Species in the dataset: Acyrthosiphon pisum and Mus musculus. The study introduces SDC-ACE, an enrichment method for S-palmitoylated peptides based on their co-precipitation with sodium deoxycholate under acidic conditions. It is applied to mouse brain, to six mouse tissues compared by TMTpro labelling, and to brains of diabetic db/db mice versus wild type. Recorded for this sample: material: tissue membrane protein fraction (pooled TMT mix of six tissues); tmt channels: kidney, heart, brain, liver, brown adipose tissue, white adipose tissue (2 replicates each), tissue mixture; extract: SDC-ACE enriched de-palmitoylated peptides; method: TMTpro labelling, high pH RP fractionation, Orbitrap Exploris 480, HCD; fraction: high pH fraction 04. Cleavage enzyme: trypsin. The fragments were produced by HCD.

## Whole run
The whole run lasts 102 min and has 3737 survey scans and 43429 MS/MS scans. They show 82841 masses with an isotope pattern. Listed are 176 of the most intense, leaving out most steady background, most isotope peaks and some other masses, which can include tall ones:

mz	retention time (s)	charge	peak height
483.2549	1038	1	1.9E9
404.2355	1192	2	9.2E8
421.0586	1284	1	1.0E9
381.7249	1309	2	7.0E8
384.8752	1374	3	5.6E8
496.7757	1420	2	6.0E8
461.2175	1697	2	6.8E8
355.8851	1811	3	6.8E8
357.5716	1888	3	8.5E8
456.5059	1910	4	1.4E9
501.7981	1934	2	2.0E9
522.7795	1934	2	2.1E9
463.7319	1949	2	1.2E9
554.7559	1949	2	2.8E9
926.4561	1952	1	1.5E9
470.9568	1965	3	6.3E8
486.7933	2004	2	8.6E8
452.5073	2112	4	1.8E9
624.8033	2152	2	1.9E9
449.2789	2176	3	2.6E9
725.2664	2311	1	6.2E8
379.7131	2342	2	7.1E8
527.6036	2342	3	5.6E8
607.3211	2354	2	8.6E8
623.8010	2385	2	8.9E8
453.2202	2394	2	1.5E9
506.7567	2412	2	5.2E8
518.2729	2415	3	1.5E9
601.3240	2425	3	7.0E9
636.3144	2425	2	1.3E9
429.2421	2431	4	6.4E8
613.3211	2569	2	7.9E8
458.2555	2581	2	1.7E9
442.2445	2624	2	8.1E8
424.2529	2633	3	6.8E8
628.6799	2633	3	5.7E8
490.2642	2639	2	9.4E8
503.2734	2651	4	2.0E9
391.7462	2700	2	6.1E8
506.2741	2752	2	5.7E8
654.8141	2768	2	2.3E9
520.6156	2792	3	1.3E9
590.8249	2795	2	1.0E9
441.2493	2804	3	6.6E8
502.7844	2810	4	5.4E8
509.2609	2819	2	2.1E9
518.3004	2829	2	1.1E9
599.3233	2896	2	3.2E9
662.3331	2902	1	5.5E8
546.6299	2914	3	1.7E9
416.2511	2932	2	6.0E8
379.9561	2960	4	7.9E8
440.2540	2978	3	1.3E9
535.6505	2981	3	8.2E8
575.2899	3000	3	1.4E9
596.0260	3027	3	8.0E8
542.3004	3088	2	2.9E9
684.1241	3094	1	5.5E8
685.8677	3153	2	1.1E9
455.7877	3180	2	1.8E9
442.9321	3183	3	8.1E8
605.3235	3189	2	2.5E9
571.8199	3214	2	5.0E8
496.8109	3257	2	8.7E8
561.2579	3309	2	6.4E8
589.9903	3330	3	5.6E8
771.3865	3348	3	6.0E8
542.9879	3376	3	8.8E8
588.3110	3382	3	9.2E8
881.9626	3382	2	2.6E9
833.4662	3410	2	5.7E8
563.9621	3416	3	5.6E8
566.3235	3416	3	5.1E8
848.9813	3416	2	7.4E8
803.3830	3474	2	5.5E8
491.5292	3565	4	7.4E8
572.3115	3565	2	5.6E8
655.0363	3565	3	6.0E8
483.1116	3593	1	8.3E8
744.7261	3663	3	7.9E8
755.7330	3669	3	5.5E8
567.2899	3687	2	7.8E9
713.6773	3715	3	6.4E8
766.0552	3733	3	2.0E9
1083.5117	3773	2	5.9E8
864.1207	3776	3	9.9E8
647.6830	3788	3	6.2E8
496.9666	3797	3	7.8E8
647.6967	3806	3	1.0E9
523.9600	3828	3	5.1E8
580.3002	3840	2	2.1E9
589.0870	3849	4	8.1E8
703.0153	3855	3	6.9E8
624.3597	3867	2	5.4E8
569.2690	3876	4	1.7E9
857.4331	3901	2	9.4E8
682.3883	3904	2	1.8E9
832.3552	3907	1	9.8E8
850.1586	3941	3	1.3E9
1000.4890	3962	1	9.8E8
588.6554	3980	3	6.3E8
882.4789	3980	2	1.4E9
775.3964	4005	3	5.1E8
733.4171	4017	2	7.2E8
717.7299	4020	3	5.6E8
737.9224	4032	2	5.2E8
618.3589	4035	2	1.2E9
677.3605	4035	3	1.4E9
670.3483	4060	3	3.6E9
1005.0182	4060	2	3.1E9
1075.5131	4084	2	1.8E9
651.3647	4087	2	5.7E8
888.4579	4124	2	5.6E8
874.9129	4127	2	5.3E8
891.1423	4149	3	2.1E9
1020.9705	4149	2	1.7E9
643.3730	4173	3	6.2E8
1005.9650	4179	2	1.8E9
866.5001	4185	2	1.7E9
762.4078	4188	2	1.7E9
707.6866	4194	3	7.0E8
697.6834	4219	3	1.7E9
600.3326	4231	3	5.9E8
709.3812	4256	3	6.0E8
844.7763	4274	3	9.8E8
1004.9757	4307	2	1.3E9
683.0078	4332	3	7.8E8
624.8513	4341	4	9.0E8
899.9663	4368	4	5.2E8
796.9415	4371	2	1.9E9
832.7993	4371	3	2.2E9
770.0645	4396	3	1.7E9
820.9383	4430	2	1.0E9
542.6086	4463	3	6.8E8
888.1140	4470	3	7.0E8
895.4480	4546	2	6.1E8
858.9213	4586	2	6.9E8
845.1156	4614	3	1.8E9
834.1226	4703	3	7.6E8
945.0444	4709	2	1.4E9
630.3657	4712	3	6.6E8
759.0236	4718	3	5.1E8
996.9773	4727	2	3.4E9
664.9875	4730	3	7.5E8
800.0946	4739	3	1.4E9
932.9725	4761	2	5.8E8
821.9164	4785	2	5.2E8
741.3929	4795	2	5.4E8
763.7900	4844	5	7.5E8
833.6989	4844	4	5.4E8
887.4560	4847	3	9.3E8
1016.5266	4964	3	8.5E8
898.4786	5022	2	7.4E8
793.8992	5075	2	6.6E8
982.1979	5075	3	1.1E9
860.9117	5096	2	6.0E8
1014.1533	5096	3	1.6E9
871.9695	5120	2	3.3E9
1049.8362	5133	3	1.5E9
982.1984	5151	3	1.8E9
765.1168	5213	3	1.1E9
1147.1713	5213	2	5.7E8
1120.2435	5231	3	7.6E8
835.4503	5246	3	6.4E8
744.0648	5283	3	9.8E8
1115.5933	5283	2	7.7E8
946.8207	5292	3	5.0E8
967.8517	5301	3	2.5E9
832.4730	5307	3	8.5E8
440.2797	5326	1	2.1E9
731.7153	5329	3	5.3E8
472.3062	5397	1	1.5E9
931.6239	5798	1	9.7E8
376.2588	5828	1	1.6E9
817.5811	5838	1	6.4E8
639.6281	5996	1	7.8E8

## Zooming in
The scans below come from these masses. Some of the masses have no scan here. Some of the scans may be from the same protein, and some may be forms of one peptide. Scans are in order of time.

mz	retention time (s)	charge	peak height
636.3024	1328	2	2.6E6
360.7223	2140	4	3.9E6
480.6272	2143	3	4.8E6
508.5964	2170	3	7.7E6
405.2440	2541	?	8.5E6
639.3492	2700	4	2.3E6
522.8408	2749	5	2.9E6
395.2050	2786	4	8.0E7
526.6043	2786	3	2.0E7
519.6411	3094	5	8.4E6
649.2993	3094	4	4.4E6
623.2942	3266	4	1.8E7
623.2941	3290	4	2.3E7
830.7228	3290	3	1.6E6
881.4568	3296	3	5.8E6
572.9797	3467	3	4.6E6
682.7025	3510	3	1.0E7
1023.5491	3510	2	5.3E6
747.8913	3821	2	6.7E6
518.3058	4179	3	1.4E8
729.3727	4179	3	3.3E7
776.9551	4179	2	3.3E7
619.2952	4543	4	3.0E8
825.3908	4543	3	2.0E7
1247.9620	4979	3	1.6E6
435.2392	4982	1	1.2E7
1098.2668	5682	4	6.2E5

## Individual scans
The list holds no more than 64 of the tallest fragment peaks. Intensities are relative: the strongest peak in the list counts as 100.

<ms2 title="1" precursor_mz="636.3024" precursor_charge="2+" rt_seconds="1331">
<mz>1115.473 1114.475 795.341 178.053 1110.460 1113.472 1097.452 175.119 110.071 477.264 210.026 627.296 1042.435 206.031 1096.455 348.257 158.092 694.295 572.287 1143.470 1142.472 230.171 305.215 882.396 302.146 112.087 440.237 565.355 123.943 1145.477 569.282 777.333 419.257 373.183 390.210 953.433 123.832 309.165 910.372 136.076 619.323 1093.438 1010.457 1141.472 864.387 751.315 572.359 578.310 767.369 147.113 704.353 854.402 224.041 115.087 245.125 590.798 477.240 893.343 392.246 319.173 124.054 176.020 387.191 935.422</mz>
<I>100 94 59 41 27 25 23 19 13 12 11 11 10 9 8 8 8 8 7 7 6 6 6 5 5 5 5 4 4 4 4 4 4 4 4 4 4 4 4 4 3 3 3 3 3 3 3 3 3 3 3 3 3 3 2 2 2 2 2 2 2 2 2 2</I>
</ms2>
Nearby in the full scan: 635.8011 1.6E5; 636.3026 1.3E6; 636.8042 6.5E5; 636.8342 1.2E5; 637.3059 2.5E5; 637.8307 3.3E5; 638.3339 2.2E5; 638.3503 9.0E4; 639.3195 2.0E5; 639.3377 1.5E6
Matches:
#1 (tmtpro)-GDTGC(cam)SAGSR [secure]
Protein: Prostaglandin E2 receptor EP2 subtype (Ptger2, Q62053)
Fragment ions: y1 (175.119); y3 (319.173); y4 (390.210); y5 (477.240); y7 (694.295); y8 (795.341); y9 (910.372); b2 (477.264); b3 (578.310); b6 (882.396); b7 (953.433); b8 (1010.457); y1-NH3 (158.092); y2-NH3 (245.125); y3-NH3 (302.146); y4-NH3 (373.183); y8-H2O (777.333); y9-NH3 (893.343); b6-H2O (864.387); b7-H2O (935.422); a6 (854.402); p-H2O²⁺ (627.296); imm. R-NH3 (112.087); intact tag (305.215)

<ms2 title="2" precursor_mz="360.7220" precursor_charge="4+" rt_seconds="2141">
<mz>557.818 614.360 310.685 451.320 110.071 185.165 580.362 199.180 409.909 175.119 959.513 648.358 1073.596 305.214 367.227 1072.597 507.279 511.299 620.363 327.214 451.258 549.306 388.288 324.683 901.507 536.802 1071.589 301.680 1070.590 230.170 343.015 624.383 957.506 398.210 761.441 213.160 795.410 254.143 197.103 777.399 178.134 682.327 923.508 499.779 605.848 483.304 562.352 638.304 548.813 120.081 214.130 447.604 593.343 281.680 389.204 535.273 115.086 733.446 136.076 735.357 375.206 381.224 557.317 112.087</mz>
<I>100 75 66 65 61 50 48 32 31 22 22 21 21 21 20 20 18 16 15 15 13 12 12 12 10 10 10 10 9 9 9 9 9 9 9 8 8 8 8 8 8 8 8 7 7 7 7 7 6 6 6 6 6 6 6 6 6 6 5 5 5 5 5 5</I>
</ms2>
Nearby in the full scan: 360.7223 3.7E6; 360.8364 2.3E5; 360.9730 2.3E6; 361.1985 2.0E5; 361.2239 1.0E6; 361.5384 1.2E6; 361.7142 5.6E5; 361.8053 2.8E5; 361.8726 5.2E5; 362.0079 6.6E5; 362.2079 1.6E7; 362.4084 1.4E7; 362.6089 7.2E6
Matches:
#1 (tmtpro)-DDIELVK(tmtpro) [probable]
Protein: Integrin beta (A0A0F7DDK0)
Fragment ions: y1 (451.320); b2 (535.273); b3 (648.358); b4 (777.399); a2 (507.279); a3 (620.363); intact tag (305.214)

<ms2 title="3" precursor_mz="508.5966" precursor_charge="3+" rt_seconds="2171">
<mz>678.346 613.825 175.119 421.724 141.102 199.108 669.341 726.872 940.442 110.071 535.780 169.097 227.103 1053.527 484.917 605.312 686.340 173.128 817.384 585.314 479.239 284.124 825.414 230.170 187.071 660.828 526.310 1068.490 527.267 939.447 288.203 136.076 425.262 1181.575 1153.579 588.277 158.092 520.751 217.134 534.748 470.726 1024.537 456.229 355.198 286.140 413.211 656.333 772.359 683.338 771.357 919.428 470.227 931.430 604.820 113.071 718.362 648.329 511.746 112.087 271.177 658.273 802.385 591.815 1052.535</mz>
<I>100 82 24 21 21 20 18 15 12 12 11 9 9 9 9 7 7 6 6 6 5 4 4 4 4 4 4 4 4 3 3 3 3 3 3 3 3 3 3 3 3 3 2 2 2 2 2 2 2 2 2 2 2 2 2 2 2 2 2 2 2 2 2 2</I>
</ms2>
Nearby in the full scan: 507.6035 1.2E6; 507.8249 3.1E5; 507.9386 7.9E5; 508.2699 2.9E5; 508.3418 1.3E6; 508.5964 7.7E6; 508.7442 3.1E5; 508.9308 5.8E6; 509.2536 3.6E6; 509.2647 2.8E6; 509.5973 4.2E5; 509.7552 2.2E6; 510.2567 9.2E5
Matches: no reliable match

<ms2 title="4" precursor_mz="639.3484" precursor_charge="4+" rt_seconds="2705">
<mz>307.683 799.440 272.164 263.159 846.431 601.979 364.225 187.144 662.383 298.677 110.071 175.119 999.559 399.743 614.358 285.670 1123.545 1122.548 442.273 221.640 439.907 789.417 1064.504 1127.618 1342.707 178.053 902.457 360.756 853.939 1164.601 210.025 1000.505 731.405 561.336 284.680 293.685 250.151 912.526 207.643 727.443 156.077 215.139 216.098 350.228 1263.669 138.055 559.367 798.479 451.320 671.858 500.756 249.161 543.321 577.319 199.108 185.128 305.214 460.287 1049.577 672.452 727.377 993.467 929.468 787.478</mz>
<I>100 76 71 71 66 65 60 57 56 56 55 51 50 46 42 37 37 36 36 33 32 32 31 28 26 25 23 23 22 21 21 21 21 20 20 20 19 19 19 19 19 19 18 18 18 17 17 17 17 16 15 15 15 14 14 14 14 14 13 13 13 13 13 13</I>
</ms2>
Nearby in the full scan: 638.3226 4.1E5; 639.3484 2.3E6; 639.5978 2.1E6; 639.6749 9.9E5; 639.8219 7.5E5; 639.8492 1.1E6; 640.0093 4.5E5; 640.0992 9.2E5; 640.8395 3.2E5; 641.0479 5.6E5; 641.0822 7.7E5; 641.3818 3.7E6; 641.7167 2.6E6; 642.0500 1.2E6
Matches:
#1 (tmtpro)-HTALAANTQSQQSIHTTTLAR [secure]
Protein: WD repeat-containing protein 7 (Wdr7, Q920I9)
Fragment ions: y1 (175.119); y4 (460.287); y5 (561.336); y6 (662.383); y7 (799.440); y8 (912.526); y9 (999.559); y10 (1127.618); y12 (1342.707); y12²⁺ (671.858); b1 (442.273); b1²⁺ (221.640); b2 (543.321); b2²⁺ (272.164); b3 (614.358); b3²⁺ (307.683); b4 (727.443); b4²⁺ (364.225); b5 (798.479); b5²⁺ (399.743); y13-NH3²⁺ (727.377); b2-H2O²⁺ (263.159); b3-H2O²⁺ (298.677); internal AL (185.128); internal TL-CO (187.144); internal TL (215.139); internal NT (216.098); imm. H (110.071); intact tag (305.214)

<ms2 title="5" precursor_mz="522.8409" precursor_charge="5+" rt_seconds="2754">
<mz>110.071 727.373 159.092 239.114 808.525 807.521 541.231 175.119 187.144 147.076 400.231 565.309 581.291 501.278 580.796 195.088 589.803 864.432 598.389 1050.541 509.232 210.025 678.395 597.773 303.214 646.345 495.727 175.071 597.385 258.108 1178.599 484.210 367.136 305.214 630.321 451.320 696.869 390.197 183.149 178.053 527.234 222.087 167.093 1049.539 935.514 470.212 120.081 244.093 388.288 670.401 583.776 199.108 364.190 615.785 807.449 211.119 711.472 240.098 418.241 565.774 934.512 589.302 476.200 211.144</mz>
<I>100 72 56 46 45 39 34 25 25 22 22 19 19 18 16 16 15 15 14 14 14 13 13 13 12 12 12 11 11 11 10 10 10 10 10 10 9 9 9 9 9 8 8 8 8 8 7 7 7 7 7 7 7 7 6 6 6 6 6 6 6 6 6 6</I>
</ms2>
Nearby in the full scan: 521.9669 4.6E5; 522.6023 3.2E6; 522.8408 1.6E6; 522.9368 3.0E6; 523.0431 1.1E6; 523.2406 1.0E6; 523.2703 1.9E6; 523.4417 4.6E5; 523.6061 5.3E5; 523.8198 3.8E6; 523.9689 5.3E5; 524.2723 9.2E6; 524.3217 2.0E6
Matches:
#1 (tmtpro)-M(ox)MSHC(cam)NLWDNHHPETPQR [favoured]
#2 (tmtpro)-MM(ox)SHC(cam)NLWDNHHPETPQR [outside chance]
The peaks do not settle the modification site.
Protein: Protein deacetylase HDAC6 (Hdac6, Q9Z2V5)
Fragment ions for the first candidate: y1 (175.119); y3 (400.231); y4 (501.278); y5 (630.321); y6 (727.373); y6²⁺ (364.190); y7 (864.432); y10²⁺ (615.785); b5²⁺ (484.210); b6²⁺ (541.231); b7²⁺ (597.773); internal DNH (367.136); imm. H (110.071); imm. W (159.092); intact tag (305.214)

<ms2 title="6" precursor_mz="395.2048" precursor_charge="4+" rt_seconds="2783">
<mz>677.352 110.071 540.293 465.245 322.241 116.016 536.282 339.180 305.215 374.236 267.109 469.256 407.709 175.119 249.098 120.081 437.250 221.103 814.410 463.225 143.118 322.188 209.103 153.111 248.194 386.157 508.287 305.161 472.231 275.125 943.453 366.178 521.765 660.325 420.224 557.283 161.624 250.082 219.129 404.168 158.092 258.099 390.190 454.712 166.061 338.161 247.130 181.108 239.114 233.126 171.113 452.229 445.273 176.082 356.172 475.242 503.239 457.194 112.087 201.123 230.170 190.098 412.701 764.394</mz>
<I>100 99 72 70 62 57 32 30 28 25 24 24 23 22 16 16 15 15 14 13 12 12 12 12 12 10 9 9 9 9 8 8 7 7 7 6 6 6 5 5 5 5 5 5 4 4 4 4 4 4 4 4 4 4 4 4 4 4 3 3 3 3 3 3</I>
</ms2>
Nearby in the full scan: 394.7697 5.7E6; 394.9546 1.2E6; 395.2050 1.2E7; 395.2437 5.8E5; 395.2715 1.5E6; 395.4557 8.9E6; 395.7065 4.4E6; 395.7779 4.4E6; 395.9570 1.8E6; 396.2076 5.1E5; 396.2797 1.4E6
Matches:
#1 (tmtpro)-C(cam)AVEHHAFFR [secure]
Protein: Band 4.1-like protein 4B (Epb41l4b, Q9JMC8) (or a close relative)
Fragment ions: y1 (175.119); y2 (322.188); y3 (469.256); y4 (540.293); y5 (677.352); y5²⁺ (339.180); y6 (814.410); y6²⁺ (407.709); y7 (943.453); y7²⁺ (472.231); y8²⁺ (521.765); y9²⁺ (557.283); b1 (465.245); b2 (536.282); b4 (764.394); y1-NH3 (158.092); y2-NH3 (305.161); y3-NH3 (452.229); y5-NH3 (660.325); y7-H2O²⁺ (463.225); a1 (437.250); a2 (508.287); internal AV-CO (143.118); internal AV (171.113); internal HA-CO (181.108); internal HA (209.103); internal EH-CO (239.114); internal HH-CO (247.130); internal EH-H2O (249.098); internal EH (267.109); internal HH (275.125); internal HAF (356.172); internal VEH (366.178); internal EHH-H2O (386.157); internal EHH (404.168); internal VEHH (503.239); imm. H (110.071); imm. R-NH3 (112.087); imm. F (120.081); intact tag (305.215)

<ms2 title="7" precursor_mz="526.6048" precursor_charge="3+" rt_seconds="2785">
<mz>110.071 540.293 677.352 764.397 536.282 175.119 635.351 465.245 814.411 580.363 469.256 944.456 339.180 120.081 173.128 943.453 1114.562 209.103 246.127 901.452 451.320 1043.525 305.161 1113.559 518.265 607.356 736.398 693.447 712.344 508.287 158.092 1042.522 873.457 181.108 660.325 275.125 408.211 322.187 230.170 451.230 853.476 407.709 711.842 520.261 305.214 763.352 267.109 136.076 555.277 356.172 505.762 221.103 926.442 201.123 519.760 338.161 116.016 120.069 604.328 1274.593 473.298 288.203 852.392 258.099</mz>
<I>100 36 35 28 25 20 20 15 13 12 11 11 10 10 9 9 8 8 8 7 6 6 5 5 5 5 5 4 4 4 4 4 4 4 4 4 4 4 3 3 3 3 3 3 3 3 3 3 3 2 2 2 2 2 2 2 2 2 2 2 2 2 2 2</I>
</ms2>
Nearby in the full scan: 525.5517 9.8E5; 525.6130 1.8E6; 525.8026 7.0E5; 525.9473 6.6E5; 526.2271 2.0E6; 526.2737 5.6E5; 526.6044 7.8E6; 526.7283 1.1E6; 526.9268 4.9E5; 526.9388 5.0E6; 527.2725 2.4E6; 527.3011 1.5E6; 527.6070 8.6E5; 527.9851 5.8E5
The same neutral mass as scan 6, at another charge and at about the same time. Shared peaks include that scan's y2, y3, y4, y5, y5²⁺, y6, y6²⁺ and y7.
Matches:
#1 (tmtpro)-C(cam)AVEHHAFFR [secure]
Protein: Band 4.1-like protein 4B (Epb41l4b, Q9JMC8) (or a close relative)
Fragment ions: y1 (175.119); y2 (322.187); y3 (469.256); y4 (540.293); y5 (677.352); y5²⁺ (339.180); y6 (814.411); y6²⁺ (407.709); y7 (943.453); y8 (1042.522); y9 (1113.559); b1 (465.245); b2 (536.282); b3 (635.351); b4 (764.397); b5 (901.452); b5²⁺ (451.230); b6²⁺ (519.760); b7²⁺ (555.277); y1-NH3 (158.092); y2-NH3 (305.161); y5-NH3 (660.325); a2 (508.287); a3 (607.356); a4 (736.398); a5 (873.457); internal HA-CO (181.108); internal HA (209.103); internal EH (267.109); internal HH (275.125); internal HAF (356.172); imm. H (110.071); imm. F (120.081); intact tag (305.214); b6²⁺ iso1 (520.261); y7 iso1 (944.456)

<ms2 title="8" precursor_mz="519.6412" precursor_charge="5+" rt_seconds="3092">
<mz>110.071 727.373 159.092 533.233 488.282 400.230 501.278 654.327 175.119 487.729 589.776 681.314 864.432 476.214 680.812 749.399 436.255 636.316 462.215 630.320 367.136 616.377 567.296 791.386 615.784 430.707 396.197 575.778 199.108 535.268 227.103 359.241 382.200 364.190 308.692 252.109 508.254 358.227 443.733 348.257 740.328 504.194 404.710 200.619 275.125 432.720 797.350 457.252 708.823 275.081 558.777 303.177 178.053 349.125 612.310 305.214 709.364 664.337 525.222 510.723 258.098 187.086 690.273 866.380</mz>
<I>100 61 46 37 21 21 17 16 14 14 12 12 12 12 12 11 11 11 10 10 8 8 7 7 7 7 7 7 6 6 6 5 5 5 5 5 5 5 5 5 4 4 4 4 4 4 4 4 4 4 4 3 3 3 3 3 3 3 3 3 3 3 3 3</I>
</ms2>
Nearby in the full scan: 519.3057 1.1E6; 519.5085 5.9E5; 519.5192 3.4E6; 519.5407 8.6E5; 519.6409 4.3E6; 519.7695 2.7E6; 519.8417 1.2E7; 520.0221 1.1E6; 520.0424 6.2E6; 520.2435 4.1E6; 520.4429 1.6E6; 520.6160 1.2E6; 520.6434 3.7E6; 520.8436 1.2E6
Matches:
#1 (tmtpro)-MMSHC(cam)NLWDNHHPETPQR [secure]
Protein: Protein deacetylase HDAC6 (Hdac6, Q9Z2V5)
Fragment ions: y1 (175.119); y2 (303.177); y3 (400.230); y3²⁺ (200.619); y4 (501.278); y5 (630.320); y6 (727.373); y6²⁺ (364.190); y7 (864.432); y7²⁺ (432.720); y10²⁺ (615.784); y11²⁺ (708.823); b1 (436.255); b2 (567.296); b3 (654.327); b4 (791.386); b4²⁺ (396.197); b5²⁺ (476.214); b6²⁺ (533.233); b7²⁺ (589.776); b9²⁺ (740.328); b10²⁺ (797.350); y5-H2O (612.310); y6-H2O (709.364); b3-H2O (636.316); internal TP (199.108); internal PE (227.103); internal NH (252.109); internal C(cam)N (275.081); internal HH (275.125); internal DNH (367.136); internal DNHH (504.194); internal HC(cam)NL (525.222); imm. H (110.071); imm. W (159.092); intact tag (305.214)

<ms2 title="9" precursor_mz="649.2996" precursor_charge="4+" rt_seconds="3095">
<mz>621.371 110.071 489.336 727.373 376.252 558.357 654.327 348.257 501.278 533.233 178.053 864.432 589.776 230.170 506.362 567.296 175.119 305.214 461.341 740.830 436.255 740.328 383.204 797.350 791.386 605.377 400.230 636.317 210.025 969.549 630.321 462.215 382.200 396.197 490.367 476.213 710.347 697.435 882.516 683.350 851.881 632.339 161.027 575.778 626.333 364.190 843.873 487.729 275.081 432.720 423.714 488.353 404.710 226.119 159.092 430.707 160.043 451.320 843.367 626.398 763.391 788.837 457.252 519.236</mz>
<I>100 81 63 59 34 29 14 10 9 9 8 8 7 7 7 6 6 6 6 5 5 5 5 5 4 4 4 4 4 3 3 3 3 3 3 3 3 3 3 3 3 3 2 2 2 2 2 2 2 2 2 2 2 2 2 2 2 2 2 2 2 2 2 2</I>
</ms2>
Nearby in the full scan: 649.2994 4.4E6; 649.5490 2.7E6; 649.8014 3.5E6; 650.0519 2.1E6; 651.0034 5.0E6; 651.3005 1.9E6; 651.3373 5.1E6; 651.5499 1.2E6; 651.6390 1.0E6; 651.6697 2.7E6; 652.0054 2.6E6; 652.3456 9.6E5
Same neutral mass as scan 8, at another charge and at about the same time. The peaks in common include scan 8's y1, y3, y4, y5, y6, y6²⁺, y7 and y7²⁺.
Matches:
#1 (tmtpro)-MMSHC(cam)NLWDNHHPETPQR [secure]
Protein: Protein deacetylase HDAC6 (Hdac6, Q9Z2V5)
Fragment ions: y1 (175.119); y3 (400.230); y4 (501.278); y5 (630.321); y6 (727.373); y6²⁺ (364.190); y7 (864.432); y7²⁺ (432.720); b1 (436.255); b2 (567.296); b3 (654.327); b4 (791.386); b4²⁺ (396.197); b5²⁺ (476.213); b6²⁺ (533.233); b7²⁺ (589.776); b9²⁺ (740.328); b10²⁺ (797.350); y3-NH3 (383.204); y6-NH3 (710.347); y7-H2O²⁺ (423.714); b3-H2O (636.317); b10-NH3²⁺ (788.837); a3 (626.333); a4 (763.391); internal PQ (226.119); internal C(cam)N (275.081); imm. H (110.071); imm. W (159.092); intact tag (305.214); b9²⁺ iso1 (740.830)

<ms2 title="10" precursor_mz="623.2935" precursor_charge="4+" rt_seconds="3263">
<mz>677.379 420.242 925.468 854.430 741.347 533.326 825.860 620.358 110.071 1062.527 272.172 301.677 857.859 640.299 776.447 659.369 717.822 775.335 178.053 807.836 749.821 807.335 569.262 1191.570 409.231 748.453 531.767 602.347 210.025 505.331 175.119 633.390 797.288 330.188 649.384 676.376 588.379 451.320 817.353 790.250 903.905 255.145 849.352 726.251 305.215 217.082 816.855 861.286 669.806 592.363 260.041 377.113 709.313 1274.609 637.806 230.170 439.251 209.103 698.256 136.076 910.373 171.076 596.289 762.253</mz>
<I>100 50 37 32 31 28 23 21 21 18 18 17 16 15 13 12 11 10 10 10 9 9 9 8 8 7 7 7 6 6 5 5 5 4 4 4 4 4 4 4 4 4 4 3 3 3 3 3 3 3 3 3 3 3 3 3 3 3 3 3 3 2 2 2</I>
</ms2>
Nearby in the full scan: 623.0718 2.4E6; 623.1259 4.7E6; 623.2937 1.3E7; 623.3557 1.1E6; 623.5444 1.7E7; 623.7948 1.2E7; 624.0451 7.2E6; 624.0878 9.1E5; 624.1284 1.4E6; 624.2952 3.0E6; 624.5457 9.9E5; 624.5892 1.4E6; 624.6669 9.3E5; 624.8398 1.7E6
Matches:
#1 (tmtpro)-DLSGVTDC(cam)M(ox)EHALTAC(cam)HPR [secure]
Protein: Retinol dehydrogenase 16 (Rdh16, O54909)
Fragment ions: y1 (175.119); y2 (272.172); y3 (409.231); y4 (569.262); y5 (640.299); y6 (741.347); y7 (854.430); y8 (925.468); y9 (1062.527); y9²⁺ (531.767); y10 (1191.570); y10²⁺ (596.289); y11²⁺ (669.806); y12²⁺ (749.821); y13²⁺ (807.335); y14²⁺ (857.859); b1 (420.242); b2 (533.326); b3 (620.358); b4 (677.379); b5 (776.447); y2-NH3 (255.145); y11-CH4SO (1274.609); y11-CH4SO²⁺ (637.806); y12-CH4SO²⁺ (717.822); y13-CH4SO²⁺ (775.335); y14-CH4SO²⁺ (825.860); y14-NH3²⁺ (849.352); b3-H2O (602.347); b4-H2O (659.369); a2 (505.331); a3 (592.363); a4 (649.384); a5 (748.453); internal HA (209.103); internal TD (217.082); internal TDC(cam) (377.113); imm. H (110.071); intact tag (305.215); y13²⁺ iso1 (807.836)

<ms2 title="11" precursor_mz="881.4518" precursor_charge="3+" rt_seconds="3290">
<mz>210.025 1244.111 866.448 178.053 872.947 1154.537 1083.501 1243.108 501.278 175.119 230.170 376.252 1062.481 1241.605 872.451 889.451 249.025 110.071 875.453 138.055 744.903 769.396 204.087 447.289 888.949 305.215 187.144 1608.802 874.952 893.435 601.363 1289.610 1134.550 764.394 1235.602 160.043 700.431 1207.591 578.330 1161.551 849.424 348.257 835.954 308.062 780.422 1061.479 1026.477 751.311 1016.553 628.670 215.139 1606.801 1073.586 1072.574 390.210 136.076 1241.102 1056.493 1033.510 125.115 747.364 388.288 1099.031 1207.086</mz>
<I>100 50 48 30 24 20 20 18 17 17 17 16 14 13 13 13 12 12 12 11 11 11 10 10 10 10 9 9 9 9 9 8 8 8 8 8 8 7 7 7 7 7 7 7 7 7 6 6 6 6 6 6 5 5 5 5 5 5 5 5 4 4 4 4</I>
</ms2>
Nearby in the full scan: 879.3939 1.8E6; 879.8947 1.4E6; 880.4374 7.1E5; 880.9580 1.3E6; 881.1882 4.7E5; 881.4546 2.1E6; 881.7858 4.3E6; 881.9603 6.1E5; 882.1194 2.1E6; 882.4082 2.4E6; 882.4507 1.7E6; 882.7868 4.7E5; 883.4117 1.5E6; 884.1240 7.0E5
Matches:
#1 (tmtpro)-AAMGEEYK(tmtpro)AGC(cam)PPGNPTAGR [secure]
Protein: Tryptophan--tRNA ligase, cytoplasmic (Wars1, P32921)
Fragment ions: y1 (175.119); y5 (501.278); y8 (769.396); y9 (866.448); y10 (1026.477); y11 (1083.501); y12 (1154.537); y14²⁺ (875.453); b1 (376.252); b2 (447.289); b3 (578.330); b5 (764.394); b6 (893.435); b7 (1056.493); b8²⁺ (744.903); b9²⁺ (780.422); b11²⁺ (888.949); y9-NH3 (849.424); a1 (348.257); imm. Y (136.076); intact tag (305.215); b11²⁺ iso1 (889.451)

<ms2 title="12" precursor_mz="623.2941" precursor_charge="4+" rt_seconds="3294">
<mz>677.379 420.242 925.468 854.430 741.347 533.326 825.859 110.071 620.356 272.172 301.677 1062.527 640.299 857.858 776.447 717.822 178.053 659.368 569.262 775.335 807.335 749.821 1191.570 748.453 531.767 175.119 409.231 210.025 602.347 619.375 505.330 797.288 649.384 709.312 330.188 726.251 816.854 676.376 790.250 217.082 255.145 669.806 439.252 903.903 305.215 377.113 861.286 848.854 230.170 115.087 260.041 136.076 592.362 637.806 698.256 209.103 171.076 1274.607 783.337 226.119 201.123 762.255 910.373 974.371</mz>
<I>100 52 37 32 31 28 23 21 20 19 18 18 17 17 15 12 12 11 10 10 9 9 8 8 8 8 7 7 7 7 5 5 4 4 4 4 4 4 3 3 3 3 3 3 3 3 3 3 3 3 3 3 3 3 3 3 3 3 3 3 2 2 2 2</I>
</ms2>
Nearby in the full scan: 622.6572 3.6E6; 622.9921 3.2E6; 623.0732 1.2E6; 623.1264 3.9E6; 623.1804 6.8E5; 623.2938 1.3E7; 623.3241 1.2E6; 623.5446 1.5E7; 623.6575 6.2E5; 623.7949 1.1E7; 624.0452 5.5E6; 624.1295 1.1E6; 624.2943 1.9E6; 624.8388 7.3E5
Same precursor as scan 10. Recurring here: that scan's y8, y9, y9²⁺, y10, y11²⁺, y12²⁺, y13²⁺ and y14²⁺.
Matches:
#1 (tmtpro)-DLSGVTDC(cam)M(ox)EHALTAC(cam)HPR [secure]
Protein: Retinol dehydrogenase 16 (Rdh16, O54909)
Fragment ions: y1 (175.119); y2 (272.172); y3 (409.231); y4 (569.262); y5 (640.299); y6 (741.347); y7 (854.430); y8 (925.468); y9 (1062.527); y9²⁺ (531.767); y10 (1191.570); y11²⁺ (669.806); y12²⁺ (749.821); y13²⁺ (807.335); y14²⁺ (857.858); b1 (420.242); b2 (533.326); b3 (620.356); b4 (677.379); b5 (776.447); y2-NH3 (255.145); y11-CH4SO (1274.607); y11-CH4SO²⁺ (637.806); y12-CH4SO²⁺ (717.822); y13-CH4SO²⁺ (775.335); y14-CH4SO²⁺ (825.859); y14-H2O²⁺ (848.854); b3-H2O (602.347); b4-H2O (659.368); a2 (505.330); a3 (592.362); a4 (649.384); a5 (748.453); internal LS (201.123); internal HA (209.103); internal TD (217.082); internal TDC(cam) (377.113); imm. H (110.071); intact tag (305.215)

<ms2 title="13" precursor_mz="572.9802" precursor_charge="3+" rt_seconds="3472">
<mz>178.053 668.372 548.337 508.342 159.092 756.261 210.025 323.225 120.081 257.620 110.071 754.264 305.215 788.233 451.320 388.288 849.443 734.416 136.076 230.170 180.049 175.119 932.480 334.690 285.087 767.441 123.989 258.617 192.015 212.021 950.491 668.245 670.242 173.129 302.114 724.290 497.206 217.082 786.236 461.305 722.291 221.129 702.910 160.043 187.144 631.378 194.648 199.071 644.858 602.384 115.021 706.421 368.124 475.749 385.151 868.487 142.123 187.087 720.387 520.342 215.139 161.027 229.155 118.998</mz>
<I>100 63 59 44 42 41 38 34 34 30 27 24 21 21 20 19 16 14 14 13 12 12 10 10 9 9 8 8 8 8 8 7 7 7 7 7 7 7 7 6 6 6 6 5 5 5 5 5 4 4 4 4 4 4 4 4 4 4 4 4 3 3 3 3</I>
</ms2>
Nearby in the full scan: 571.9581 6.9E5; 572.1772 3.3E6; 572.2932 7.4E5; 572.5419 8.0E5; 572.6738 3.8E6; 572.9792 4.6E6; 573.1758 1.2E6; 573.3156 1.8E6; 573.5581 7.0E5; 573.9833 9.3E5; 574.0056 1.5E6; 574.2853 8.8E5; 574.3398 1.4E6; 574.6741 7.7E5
Matches:
#1 DK(tmtpro)WDTVC(cam)GK(tmtpro) [secure]
Protein: Microtubule-actin cross-linking factor 1, isoforms 1/2/3/4 (Macf1, Q9QXZ0)
Fragment ions: y1 (451.320); y2 (508.342); y3 (668.372); y3²⁺ (334.690); y4 (767.441); y5 (868.487); b2 (548.337); b3 (734.416); b4 (849.443); b5 (950.491); b5²⁺ (475.749); b5-H2O (932.480); a2 (520.342); a3 (706.421); imm. W (159.092); intact tag (305.215)

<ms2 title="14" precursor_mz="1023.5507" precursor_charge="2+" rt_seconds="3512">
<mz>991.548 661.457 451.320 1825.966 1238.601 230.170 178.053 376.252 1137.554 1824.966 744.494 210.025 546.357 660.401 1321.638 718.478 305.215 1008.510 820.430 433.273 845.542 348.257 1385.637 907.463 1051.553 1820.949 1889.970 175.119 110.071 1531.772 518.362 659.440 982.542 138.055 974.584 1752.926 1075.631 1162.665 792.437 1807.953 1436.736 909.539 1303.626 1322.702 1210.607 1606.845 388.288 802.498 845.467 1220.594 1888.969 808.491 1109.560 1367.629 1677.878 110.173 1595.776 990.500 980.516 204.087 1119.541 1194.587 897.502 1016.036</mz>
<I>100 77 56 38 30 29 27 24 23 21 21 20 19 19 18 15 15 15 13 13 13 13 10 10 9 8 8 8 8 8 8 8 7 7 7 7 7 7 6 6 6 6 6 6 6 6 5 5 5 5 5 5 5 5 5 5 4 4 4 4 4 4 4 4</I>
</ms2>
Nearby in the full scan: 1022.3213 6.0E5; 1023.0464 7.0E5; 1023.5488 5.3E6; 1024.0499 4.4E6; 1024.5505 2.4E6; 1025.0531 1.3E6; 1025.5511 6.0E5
Matches:
#1 (tmtpro)-AGLNC(cam)STETM(ox)PIK(tmtpro) [secure]
Protein: Eukaryotic translation initiation factor 2 subunit 1 (Eif2s1, Q6ZWX6)
Fragment ions: y1 (451.320); y3 (661.457); y4 (808.491); y5 (909.539); b1 (376.252); b2 (433.273); b3 (546.357); b4 (660.401); b5 (820.430); b6 (907.463); b7 (1008.510); b8 (1137.554); b9 (1238.601); b10 (1385.637); b12 (1595.776); y4-CH4SO (744.494); y5-CH4SO (845.542); y6-CH4SO (974.584); y7-CH4SO (1075.631); y8-CH4SO (1162.665); y9-CH4SO (1322.702); y10-CH4SO (1436.736); y12-CH4SO (1606.845); b7-H2O (990.500); b8-H2O (1119.541); b9-H2O (1220.594); b10-CH4SO (1321.638); b10-H2O (1367.629); b12-CH4SO (1531.772); a1 (348.257); a3 (518.362); a5 (792.437); a7 (980.516); a8 (1109.560); a9 (1210.607); p-CH4SO²⁺ (991.548); intact tag (305.215)

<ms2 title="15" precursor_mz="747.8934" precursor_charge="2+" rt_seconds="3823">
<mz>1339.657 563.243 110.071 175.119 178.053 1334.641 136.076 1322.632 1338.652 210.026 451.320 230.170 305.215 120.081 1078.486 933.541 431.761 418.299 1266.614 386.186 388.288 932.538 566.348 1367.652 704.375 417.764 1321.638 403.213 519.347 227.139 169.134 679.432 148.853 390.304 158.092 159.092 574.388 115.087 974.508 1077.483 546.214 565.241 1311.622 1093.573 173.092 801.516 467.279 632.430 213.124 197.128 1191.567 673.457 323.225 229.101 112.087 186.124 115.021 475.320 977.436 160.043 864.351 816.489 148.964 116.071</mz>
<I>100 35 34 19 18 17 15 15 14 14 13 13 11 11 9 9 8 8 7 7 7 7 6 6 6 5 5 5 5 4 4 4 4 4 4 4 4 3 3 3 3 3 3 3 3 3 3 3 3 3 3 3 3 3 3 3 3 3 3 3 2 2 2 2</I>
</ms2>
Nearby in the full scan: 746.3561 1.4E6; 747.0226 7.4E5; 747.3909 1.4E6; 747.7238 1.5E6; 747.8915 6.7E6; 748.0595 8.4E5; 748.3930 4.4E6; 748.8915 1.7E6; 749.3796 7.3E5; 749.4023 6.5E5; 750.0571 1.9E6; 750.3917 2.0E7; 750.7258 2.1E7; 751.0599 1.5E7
Matches:
#1 (tmtpro)-LTINADC(cam)PMR [secure]
Protein: Gamma-aminobutyric acid receptor subunit alpha-6 (Gabra6, P16305)
Fragment ions: y1 (175.119); y3 (403.213); y4 (563.243); y9 (1077.483); b1 (418.299); b2 (519.347); b3 (632.430); b6 (932.538); y1-NH3 (158.092); y3-NH3 (386.186); y4-NH3 (546.214); a1 (390.304); imm. R-NH3 (112.087); intact tag (305.215)

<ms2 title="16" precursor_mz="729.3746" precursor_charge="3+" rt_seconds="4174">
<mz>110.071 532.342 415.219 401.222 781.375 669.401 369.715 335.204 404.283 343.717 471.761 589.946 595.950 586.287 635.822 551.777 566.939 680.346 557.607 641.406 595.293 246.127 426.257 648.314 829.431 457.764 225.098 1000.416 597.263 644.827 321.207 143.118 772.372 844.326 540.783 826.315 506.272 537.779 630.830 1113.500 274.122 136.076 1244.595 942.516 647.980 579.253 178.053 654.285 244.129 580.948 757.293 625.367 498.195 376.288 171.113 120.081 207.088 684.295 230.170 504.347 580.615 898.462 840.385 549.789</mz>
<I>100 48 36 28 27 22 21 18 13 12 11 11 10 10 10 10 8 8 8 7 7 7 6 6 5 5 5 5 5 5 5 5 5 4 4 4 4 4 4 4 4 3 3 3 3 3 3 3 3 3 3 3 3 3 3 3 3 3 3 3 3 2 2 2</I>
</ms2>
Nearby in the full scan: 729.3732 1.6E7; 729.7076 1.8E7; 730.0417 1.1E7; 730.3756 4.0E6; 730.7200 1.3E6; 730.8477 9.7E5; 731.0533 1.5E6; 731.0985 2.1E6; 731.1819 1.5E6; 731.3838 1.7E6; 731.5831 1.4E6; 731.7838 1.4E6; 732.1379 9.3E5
Matches:
#1 (tmtpro)-VQHC(cam)IC(cam)SVASDHSVGLL [secure]
Protein: WD repeat-containing protein 7 (Wdr7, Q920I9)
Fragment ions: y6 (625.367); y9 (898.462); y12 (1244.595); b1 (404.283); b2 (532.342); b3 (669.401); b3²⁺ (335.204); b4 (829.431); b4²⁺ (415.219); b5 (942.516); b5²⁺ (471.761); b6²⁺ (551.777); b7²⁺ (595.293); b8²⁺ (644.827); b9²⁺ (680.346); b11²⁺ (781.375); b7-H2O²⁺ (586.287); b8-H2O²⁺ (635.822); b11-H2O²⁺ (772.372); a1 (376.288); a2 (504.347); a3 (641.406); internal VA-CO (143.118); internal VA (171.113); internal HS-H2O (207.088); internal HS (225.098); internal SVG (244.129); internal C(cam)I-CO (246.127); internal C(cam)I (274.122); imm. H (110.071)

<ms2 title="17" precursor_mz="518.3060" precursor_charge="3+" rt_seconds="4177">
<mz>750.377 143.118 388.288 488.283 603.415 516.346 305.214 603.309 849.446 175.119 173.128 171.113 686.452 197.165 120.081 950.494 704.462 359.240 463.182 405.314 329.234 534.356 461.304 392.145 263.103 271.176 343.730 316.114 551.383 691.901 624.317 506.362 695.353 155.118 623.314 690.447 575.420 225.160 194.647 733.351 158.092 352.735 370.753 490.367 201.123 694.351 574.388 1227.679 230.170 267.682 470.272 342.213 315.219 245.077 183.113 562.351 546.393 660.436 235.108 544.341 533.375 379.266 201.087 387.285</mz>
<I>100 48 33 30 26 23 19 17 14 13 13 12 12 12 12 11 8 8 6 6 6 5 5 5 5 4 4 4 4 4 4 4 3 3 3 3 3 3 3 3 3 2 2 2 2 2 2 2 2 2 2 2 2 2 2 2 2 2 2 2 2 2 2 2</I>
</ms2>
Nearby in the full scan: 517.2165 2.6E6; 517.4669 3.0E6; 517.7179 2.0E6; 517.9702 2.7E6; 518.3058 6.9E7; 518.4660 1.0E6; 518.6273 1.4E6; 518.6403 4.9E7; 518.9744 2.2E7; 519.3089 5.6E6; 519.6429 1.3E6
Matches:
#1 GLK(tmtpro)TVFDEAIR [secure]
Protein: Ras-related C3 botulinum toxin substrate 1 (Rac1, P63001) (or a close relative)
Fragment ions: y1 (175.119); y3 (359.240); y4 (488.283); y5 (603.309); y6 (750.377); y7 (849.446); y8 (950.494); y9²⁺ (691.901); b2 (171.113); b3 (603.415); b4 (704.462); b4²⁺ (352.735); y1-NH3 (158.092); y2-NH3 (271.176); y3-NH3 (342.213); y4-H2O (470.272); y6-NH3 (733.351); b4-H2O (686.452); b4-H2O²⁺ (343.730); a2 (143.118); a3 (575.420); internal TV-CO (173.128); internal TV-H2O (183.113); internal EA (201.087); internal TV (201.123); internal FD-CO (235.108); internal DE (245.077); internal FD (263.103); internal DEA (316.114); internal FDE (392.145); internal FDEA (463.182); internal K(tmtpro)T-CO (506.362); internal K(tmtpro)T-H2O (516.346); internal K(tmtpro)T (534.356); internal LK(tmtpro) (546.393); imm. F (120.081); intact tag (305.214)

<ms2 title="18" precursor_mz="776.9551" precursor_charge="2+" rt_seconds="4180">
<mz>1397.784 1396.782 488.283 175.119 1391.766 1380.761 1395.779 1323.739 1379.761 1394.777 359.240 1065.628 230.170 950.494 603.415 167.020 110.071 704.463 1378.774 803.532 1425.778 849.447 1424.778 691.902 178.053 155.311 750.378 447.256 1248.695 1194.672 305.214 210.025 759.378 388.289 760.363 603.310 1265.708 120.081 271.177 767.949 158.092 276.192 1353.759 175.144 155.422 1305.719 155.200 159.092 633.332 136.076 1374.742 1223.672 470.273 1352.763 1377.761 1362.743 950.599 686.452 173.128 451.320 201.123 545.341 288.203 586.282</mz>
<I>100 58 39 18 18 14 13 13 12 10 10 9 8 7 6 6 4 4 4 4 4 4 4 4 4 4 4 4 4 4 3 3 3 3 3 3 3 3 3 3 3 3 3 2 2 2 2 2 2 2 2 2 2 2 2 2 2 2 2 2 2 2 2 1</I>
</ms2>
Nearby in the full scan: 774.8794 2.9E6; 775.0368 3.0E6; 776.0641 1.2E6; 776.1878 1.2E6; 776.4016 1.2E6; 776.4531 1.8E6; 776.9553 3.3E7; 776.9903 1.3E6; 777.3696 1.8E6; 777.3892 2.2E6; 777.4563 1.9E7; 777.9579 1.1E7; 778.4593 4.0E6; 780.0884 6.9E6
Same neutral mass as scan 17, at another charge and at about the same time. Shared peaks include that scan's y1, y3, y4, y5, y6, y7, y8 and y9²⁺.
Matches:
#1 GLK(tmtpro)TVFDEAIR [secure]
Protein: Ras-related C3 botulinum toxin substrate 1 (Rac1, P63001) (or a close relative)
Fragment ions: y1 (175.119); y2 (288.203); y3 (359.240); y4 (488.283); y5 (603.310); y6 (750.378); y7 (849.447); y8 (950.494); y9²⁺ (691.902); b3 (603.415); b4 (704.463); b5 (803.532); b6 (950.599); b7 (1065.628); b8 (1194.672); b9 (1265.708); y1-NH3 (158.092); y2-NH3 (271.177); y4-H2O (470.273); y5-NH3 (586.282); b4-H2O (686.452); p-H2O²⁺ (767.949); imm. F (120.081); intact tag (305.214)

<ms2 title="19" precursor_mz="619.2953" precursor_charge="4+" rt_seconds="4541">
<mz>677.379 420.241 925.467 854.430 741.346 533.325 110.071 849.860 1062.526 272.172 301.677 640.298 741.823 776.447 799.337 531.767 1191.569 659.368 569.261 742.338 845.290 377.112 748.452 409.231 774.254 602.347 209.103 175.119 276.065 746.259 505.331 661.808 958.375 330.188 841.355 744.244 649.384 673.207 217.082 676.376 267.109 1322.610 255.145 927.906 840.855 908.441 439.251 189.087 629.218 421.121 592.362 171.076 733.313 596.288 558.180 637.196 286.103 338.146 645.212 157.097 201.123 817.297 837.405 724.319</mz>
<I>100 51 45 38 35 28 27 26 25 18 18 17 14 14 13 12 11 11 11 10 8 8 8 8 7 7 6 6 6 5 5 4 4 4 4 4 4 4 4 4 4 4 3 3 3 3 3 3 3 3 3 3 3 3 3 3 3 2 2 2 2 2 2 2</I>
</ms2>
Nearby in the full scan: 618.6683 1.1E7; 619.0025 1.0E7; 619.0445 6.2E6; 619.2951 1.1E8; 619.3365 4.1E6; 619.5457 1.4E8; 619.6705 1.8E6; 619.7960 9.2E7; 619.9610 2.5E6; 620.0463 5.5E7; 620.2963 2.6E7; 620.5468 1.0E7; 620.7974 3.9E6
Compared with scan 10, the neutral mass is about 15.99 Da lighter. Recurring here: that scan's y5, y6, y7, y8, y9, y9²⁺, y10 and y10²⁺. Shifted by that mass, divided by the ion's charge: scan 10's y11²⁺ to 661.808, y12²⁺ to 741.823, y13²⁺ to 799.337, y14²⁺ to 849.860.
Matches:
#1 (tmtpro)-DLSGVTDC(cam)MEHALTAC(cam)HPR [secure]
Protein: Retinol dehydrogenase 16 (Rdh16, O54909)
Fragment ions: y1 (175.119); y2 (272.172); y3 (409.231); y4 (569.261); y5 (640.298); y6 (741.346); y7 (854.430); y8 (925.467); y9 (1062.526); y9²⁺ (531.767); y10 (1191.569); y10²⁺ (596.288); y11 (1322.610); y11²⁺ (661.808); y12²⁺ (741.823); y13²⁺ (799.337); y14²⁺ (849.860); y16²⁺ (927.906); b1 (420.241); b2 (533.325); b4 (677.379); b5 (776.447); y2-NH3 (255.145); y6-NH3 (724.319); y7-NH3 (837.405); y8-NH3 (908.441); y12-NH3²⁺ (733.313); y14-H2O²⁺ (840.855); y14-NH3²⁺ (841.355); b3-H2O (602.347); b4-H2O (659.368); a2 (505.331); a3 (592.362); a4 (649.384); a5 (748.452); internal GV (157.097); internal TD-CO (189.087); internal LS (201.123); internal HA (209.103); internal TD (217.082); internal EH (267.109); internal DC(cam) (276.065); internal EHA (338.146); internal TDC(cam) (377.112); internal C(cam)ME (421.121); internal C(cam)MEH (558.180); imm. H (110.071)

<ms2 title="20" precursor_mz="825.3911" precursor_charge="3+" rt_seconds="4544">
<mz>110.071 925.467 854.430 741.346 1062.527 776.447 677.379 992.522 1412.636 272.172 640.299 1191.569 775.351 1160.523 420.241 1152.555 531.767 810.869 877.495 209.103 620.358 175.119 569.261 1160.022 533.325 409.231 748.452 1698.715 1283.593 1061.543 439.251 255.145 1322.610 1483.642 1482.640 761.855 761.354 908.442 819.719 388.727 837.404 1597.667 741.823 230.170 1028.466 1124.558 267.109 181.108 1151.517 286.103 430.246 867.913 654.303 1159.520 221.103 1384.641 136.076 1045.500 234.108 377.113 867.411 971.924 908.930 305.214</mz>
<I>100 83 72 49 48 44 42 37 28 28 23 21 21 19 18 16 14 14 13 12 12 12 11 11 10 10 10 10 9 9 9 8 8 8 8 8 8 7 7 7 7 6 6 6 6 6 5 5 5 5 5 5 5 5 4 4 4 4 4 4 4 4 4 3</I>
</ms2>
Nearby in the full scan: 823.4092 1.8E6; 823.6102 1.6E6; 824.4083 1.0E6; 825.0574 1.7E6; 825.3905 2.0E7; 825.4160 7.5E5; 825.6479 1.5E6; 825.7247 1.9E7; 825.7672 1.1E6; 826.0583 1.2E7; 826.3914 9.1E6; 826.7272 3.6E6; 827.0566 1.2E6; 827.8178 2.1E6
The same neutral mass as scan 19, at another charge and at about the same time. The peaks in common include that scan's y6, y7, y8, y9, y9²⁺, y10, y11 and y12²⁺.
Matches:
#1 (tmtpro)-DLSGVTDC(cam)MEHALTAC(cam)HPR [secure]
Protein: Retinol dehydrogenase 16 (Rdh16, O54909)
Fragment ions: y1 (175.119); y2 (272.172); y3 (409.231); y4 (569.261); y5 (640.299); y6 (741.346); y7 (854.430); y8 (925.467); y9 (1062.527); y9²⁺ (531.767); y10 (1191.569); y11 (1322.610); y12 (1482.640); y12²⁺ (741.823); y13 (1597.667); y14 (1698.715); b1 (420.241); b2 (533.325); b3 (620.358); b4 (677.379); b5 (776.447); b6 (877.495); b7 (992.522); b8 (1152.555); b9 (1283.593); b10 (1412.636); b11²⁺ (775.351); b12²⁺ (810.869); b13²⁺ (867.411); y2-NH3 (255.145); y7-NH3 (837.404); y8-NH3 (908.442); y9-NH3 (1045.500); b14-H2O²⁺ (908.930); a5 (748.452); a8 (1124.558); a10 (1384.641); p-NH3³⁺ (819.719); internal HA-CO (181.108); internal HA (209.103); internal EH (267.109); internal TDC(cam) (377.113); imm. H (110.071); intact tag (305.214); b13²⁺ iso1 (867.913); y12 iso1 (1483.642)

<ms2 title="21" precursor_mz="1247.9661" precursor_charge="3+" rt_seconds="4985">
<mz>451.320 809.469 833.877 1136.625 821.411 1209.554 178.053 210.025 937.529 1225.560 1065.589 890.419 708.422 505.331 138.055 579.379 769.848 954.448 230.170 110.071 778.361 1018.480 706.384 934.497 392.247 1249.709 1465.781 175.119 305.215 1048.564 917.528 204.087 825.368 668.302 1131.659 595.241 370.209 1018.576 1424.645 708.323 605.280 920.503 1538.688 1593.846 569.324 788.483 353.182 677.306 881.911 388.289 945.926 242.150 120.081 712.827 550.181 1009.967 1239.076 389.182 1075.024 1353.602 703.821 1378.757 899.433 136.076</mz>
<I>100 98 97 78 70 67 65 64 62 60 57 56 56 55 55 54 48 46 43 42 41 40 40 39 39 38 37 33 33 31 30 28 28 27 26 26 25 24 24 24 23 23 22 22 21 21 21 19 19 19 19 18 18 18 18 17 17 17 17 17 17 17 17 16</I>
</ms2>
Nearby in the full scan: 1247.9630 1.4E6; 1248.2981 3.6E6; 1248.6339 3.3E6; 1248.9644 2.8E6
Matches:
#1 (tmtpro)-TYHDLC(cam)DGSANQLQQLQSELAQQTEQK(tmtpro) [secure]
Protein: Microtubule-actin cross-linking factor 1, isoforms 1/2/3/4 (Macf1, Q9QXZ0)
Fragment ions: y1 (451.320); y2 (579.379); y3 (708.422); y4 (809.469); y5 (937.529); y6 (1065.589); y7 (1136.625); y8 (1249.709); y9 (1378.757); y10 (1465.781); y11 (1593.846); b2 (569.324); b3 (706.384); b4 (821.411); b5 (934.497); b7 (1209.554); b7²⁺ (605.280); b9 (1353.602); b9²⁺ (677.306); b10 (1424.645); b10²⁺ (712.827); b11 (1538.688); b11²⁺ (769.848); b12²⁺ (833.877); b13²⁺ (890.419); b14²⁺ (954.448); b15²⁺ (1018.480); b16²⁺ (1075.024); y5-NH3 (920.503); y6-NH3 (1048.564); b9-H2O²⁺ (668.302); b10-H2O²⁺ (703.821); b12-NH3²⁺ (825.368); b13-NH3²⁺ (881.911); b15-NH3²⁺ (1009.967); internal QL (242.150); internal QLQ (370.209); imm. H (110.071); imm. Y (136.076); intact tag (305.215)

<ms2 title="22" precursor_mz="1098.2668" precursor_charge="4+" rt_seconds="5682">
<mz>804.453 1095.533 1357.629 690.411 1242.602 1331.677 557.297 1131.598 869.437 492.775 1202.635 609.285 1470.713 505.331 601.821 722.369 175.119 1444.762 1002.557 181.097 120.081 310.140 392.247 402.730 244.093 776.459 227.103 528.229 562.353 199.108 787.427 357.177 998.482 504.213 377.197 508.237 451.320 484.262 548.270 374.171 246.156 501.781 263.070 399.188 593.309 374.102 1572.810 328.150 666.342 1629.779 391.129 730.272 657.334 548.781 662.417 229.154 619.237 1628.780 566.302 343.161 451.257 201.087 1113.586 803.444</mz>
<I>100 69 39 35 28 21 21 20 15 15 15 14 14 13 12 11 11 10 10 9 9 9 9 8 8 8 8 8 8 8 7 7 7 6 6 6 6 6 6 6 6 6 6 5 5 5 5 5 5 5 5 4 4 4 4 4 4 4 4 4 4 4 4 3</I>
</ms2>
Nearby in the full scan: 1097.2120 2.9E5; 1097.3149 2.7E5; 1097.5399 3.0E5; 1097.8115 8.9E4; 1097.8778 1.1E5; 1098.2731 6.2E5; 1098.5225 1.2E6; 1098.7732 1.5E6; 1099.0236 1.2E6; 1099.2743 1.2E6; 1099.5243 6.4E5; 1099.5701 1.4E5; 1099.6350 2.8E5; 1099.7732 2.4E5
Matches:
#1 (tmtpro)-SLGQNPTEAELQDM(ox)INEVDADGNGTIDFPEFLTMMAR [secure]
Protein: Calmodulin-1 (Calm1, P0DP26)
Fragment ions: y1 (175.119); y2 (246.156); y3 (377.197); y4 (508.237); y5 (609.285); y6 (722.369); y7 (869.437); y8 (998.482); y9 (1095.533); y9²⁺ (548.270); y10 (1242.602); y11 (1357.629); y12 (1470.713); y14 (1628.780); b1 (392.247); b2 (505.331); b3 (562.353); b4 (690.411); b5 (804.453); b7 (1002.557); b8 (1131.598); b9 (1202.635); b10 (1331.677); b11 (1444.762); b12 (1572.810); b5-NH3 (787.427); b8-H2O (1113.586); a4 (662.417); a5 (776.459); internal PT-H2O (181.097); internal PT (199.108); internal EA (201.087); internal PE (227.103); internal QD (244.093); internal DM(ox) (263.070); internal PTE-H2O (310.140); internal PTE (328.150); internal NEV (343.161); internal LQD (357.177); internal FPE (374.171); internal QDM(ox) (391.129); internal PTEA (399.188); internal LQDM(ox) (504.213); internal PTEAE (528.229); imm. F (120.081); y14 iso1 (1629.779)

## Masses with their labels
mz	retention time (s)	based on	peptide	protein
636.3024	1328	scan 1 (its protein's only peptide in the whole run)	(tmtpro)-GDTGC(cam)SAGSR	Ptger2 (rests on one peptide)
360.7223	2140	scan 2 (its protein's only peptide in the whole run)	(tmtpro)-DDIELVK(tmtpro)	Integrin beta (A0A0F7DDK0) (rests on one peptide)
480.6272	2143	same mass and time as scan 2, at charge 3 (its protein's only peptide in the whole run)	(tmtpro)-DDIELVK(tmtpro)	Integrin beta (A0A0F7DDK0) (rests on one peptide)
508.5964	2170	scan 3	no label	-
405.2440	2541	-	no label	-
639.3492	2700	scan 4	(tmtpro)-HTALAANTQSQQSIHTTTLAR	Wdr7
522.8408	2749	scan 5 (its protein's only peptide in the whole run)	(tmtpro)-M(ox)MSHC(cam)NLWDNHHPETPQR (site uncertain)	Hdac6 (rests on one peptide)
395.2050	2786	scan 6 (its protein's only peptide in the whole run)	(tmtpro)-C(cam)AVEHHAFFR	Epb41l4b (or a close relative) (rests on one peptide)
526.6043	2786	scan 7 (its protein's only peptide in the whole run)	(tmtpro)-C(cam)AVEHHAFFR	Epb41l4b (or a close relative) (rests on one peptide)
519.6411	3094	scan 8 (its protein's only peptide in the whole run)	(tmtpro)-MMSHC(cam)NLWDNHHPETPQR	Hdac6 (rests on one peptide)
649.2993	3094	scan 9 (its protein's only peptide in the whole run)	(tmtpro)-MMSHC(cam)NLWDNHHPETPQR	Hdac6 (rests on one peptide)
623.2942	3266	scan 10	(tmtpro)-DLSGVTDC(cam)M(ox)EHALTAC(cam)HPR	Rdh16
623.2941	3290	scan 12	(tmtpro)-DLSGVTDC(cam)M(ox)EHALTAC(cam)HPR	Rdh16
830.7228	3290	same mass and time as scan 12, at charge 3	(tmtpro)-DLSGVTDC(cam)M(ox)EHALTAC(cam)HPR	Rdh16
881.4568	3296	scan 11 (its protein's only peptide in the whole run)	(tmtpro)-AAMGEEYK(tmtpro)AGC(cam)PPGNPTAGR	Wars1 (rests on one peptide)
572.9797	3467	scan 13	DK(tmtpro)WDTVC(cam)GK(tmtpro)	Macf1
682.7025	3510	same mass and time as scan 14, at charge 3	(tmtpro)-AGLNC(cam)STETM(ox)PIK(tmtpro)	Eif2s1
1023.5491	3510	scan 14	(tmtpro)-AGLNC(cam)STETM(ox)PIK(tmtpro)	Eif2s1
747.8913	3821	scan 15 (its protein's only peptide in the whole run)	(tmtpro)-LTINADC(cam)PMR	Gabra6 (rests on one peptide)
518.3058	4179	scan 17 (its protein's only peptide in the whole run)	GLK(tmtpro)TVFDEAIR	Rac1 (or a close relative) (rests on one peptide)
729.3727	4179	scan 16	(tmtpro)-VQHC(cam)IC(cam)SVASDHSVGLL	Wdr7
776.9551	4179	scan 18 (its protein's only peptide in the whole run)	GLK(tmtpro)TVFDEAIR	Rac1 (or a close relative) (rests on one peptide)
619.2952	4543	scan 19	(tmtpro)-DLSGVTDC(cam)MEHALTAC(cam)HPR	Rdh16
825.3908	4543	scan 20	(tmtpro)-DLSGVTDC(cam)MEHALTAC(cam)HPR	Rdh16
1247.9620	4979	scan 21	(tmtpro)-TYHDLC(cam)DGSANQLQQLQSELAQQTEQK(tmtpro)	Macf1
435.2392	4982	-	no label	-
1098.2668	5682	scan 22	(tmtpro)-SLGQNPTEAELQDM(ox)INEVDADGNGTIDFPEFLTMMAR	Calm1

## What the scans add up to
- Scans 4 and 16: 2 peptides of WD repeat-containing protein 7 (Wdr7, Q920I9). These scans cover residues 529-545 and 1280-1300 of its 1489 residues.
- Scans 13 and 21: 2 peptides of Microtubule-actin cross-linking factor 1, isoforms 1/2/3/4 (Macf1, Q9QXZ0). These scans cover residues 1517-1543 and 6596-6604 of its 7354 residues.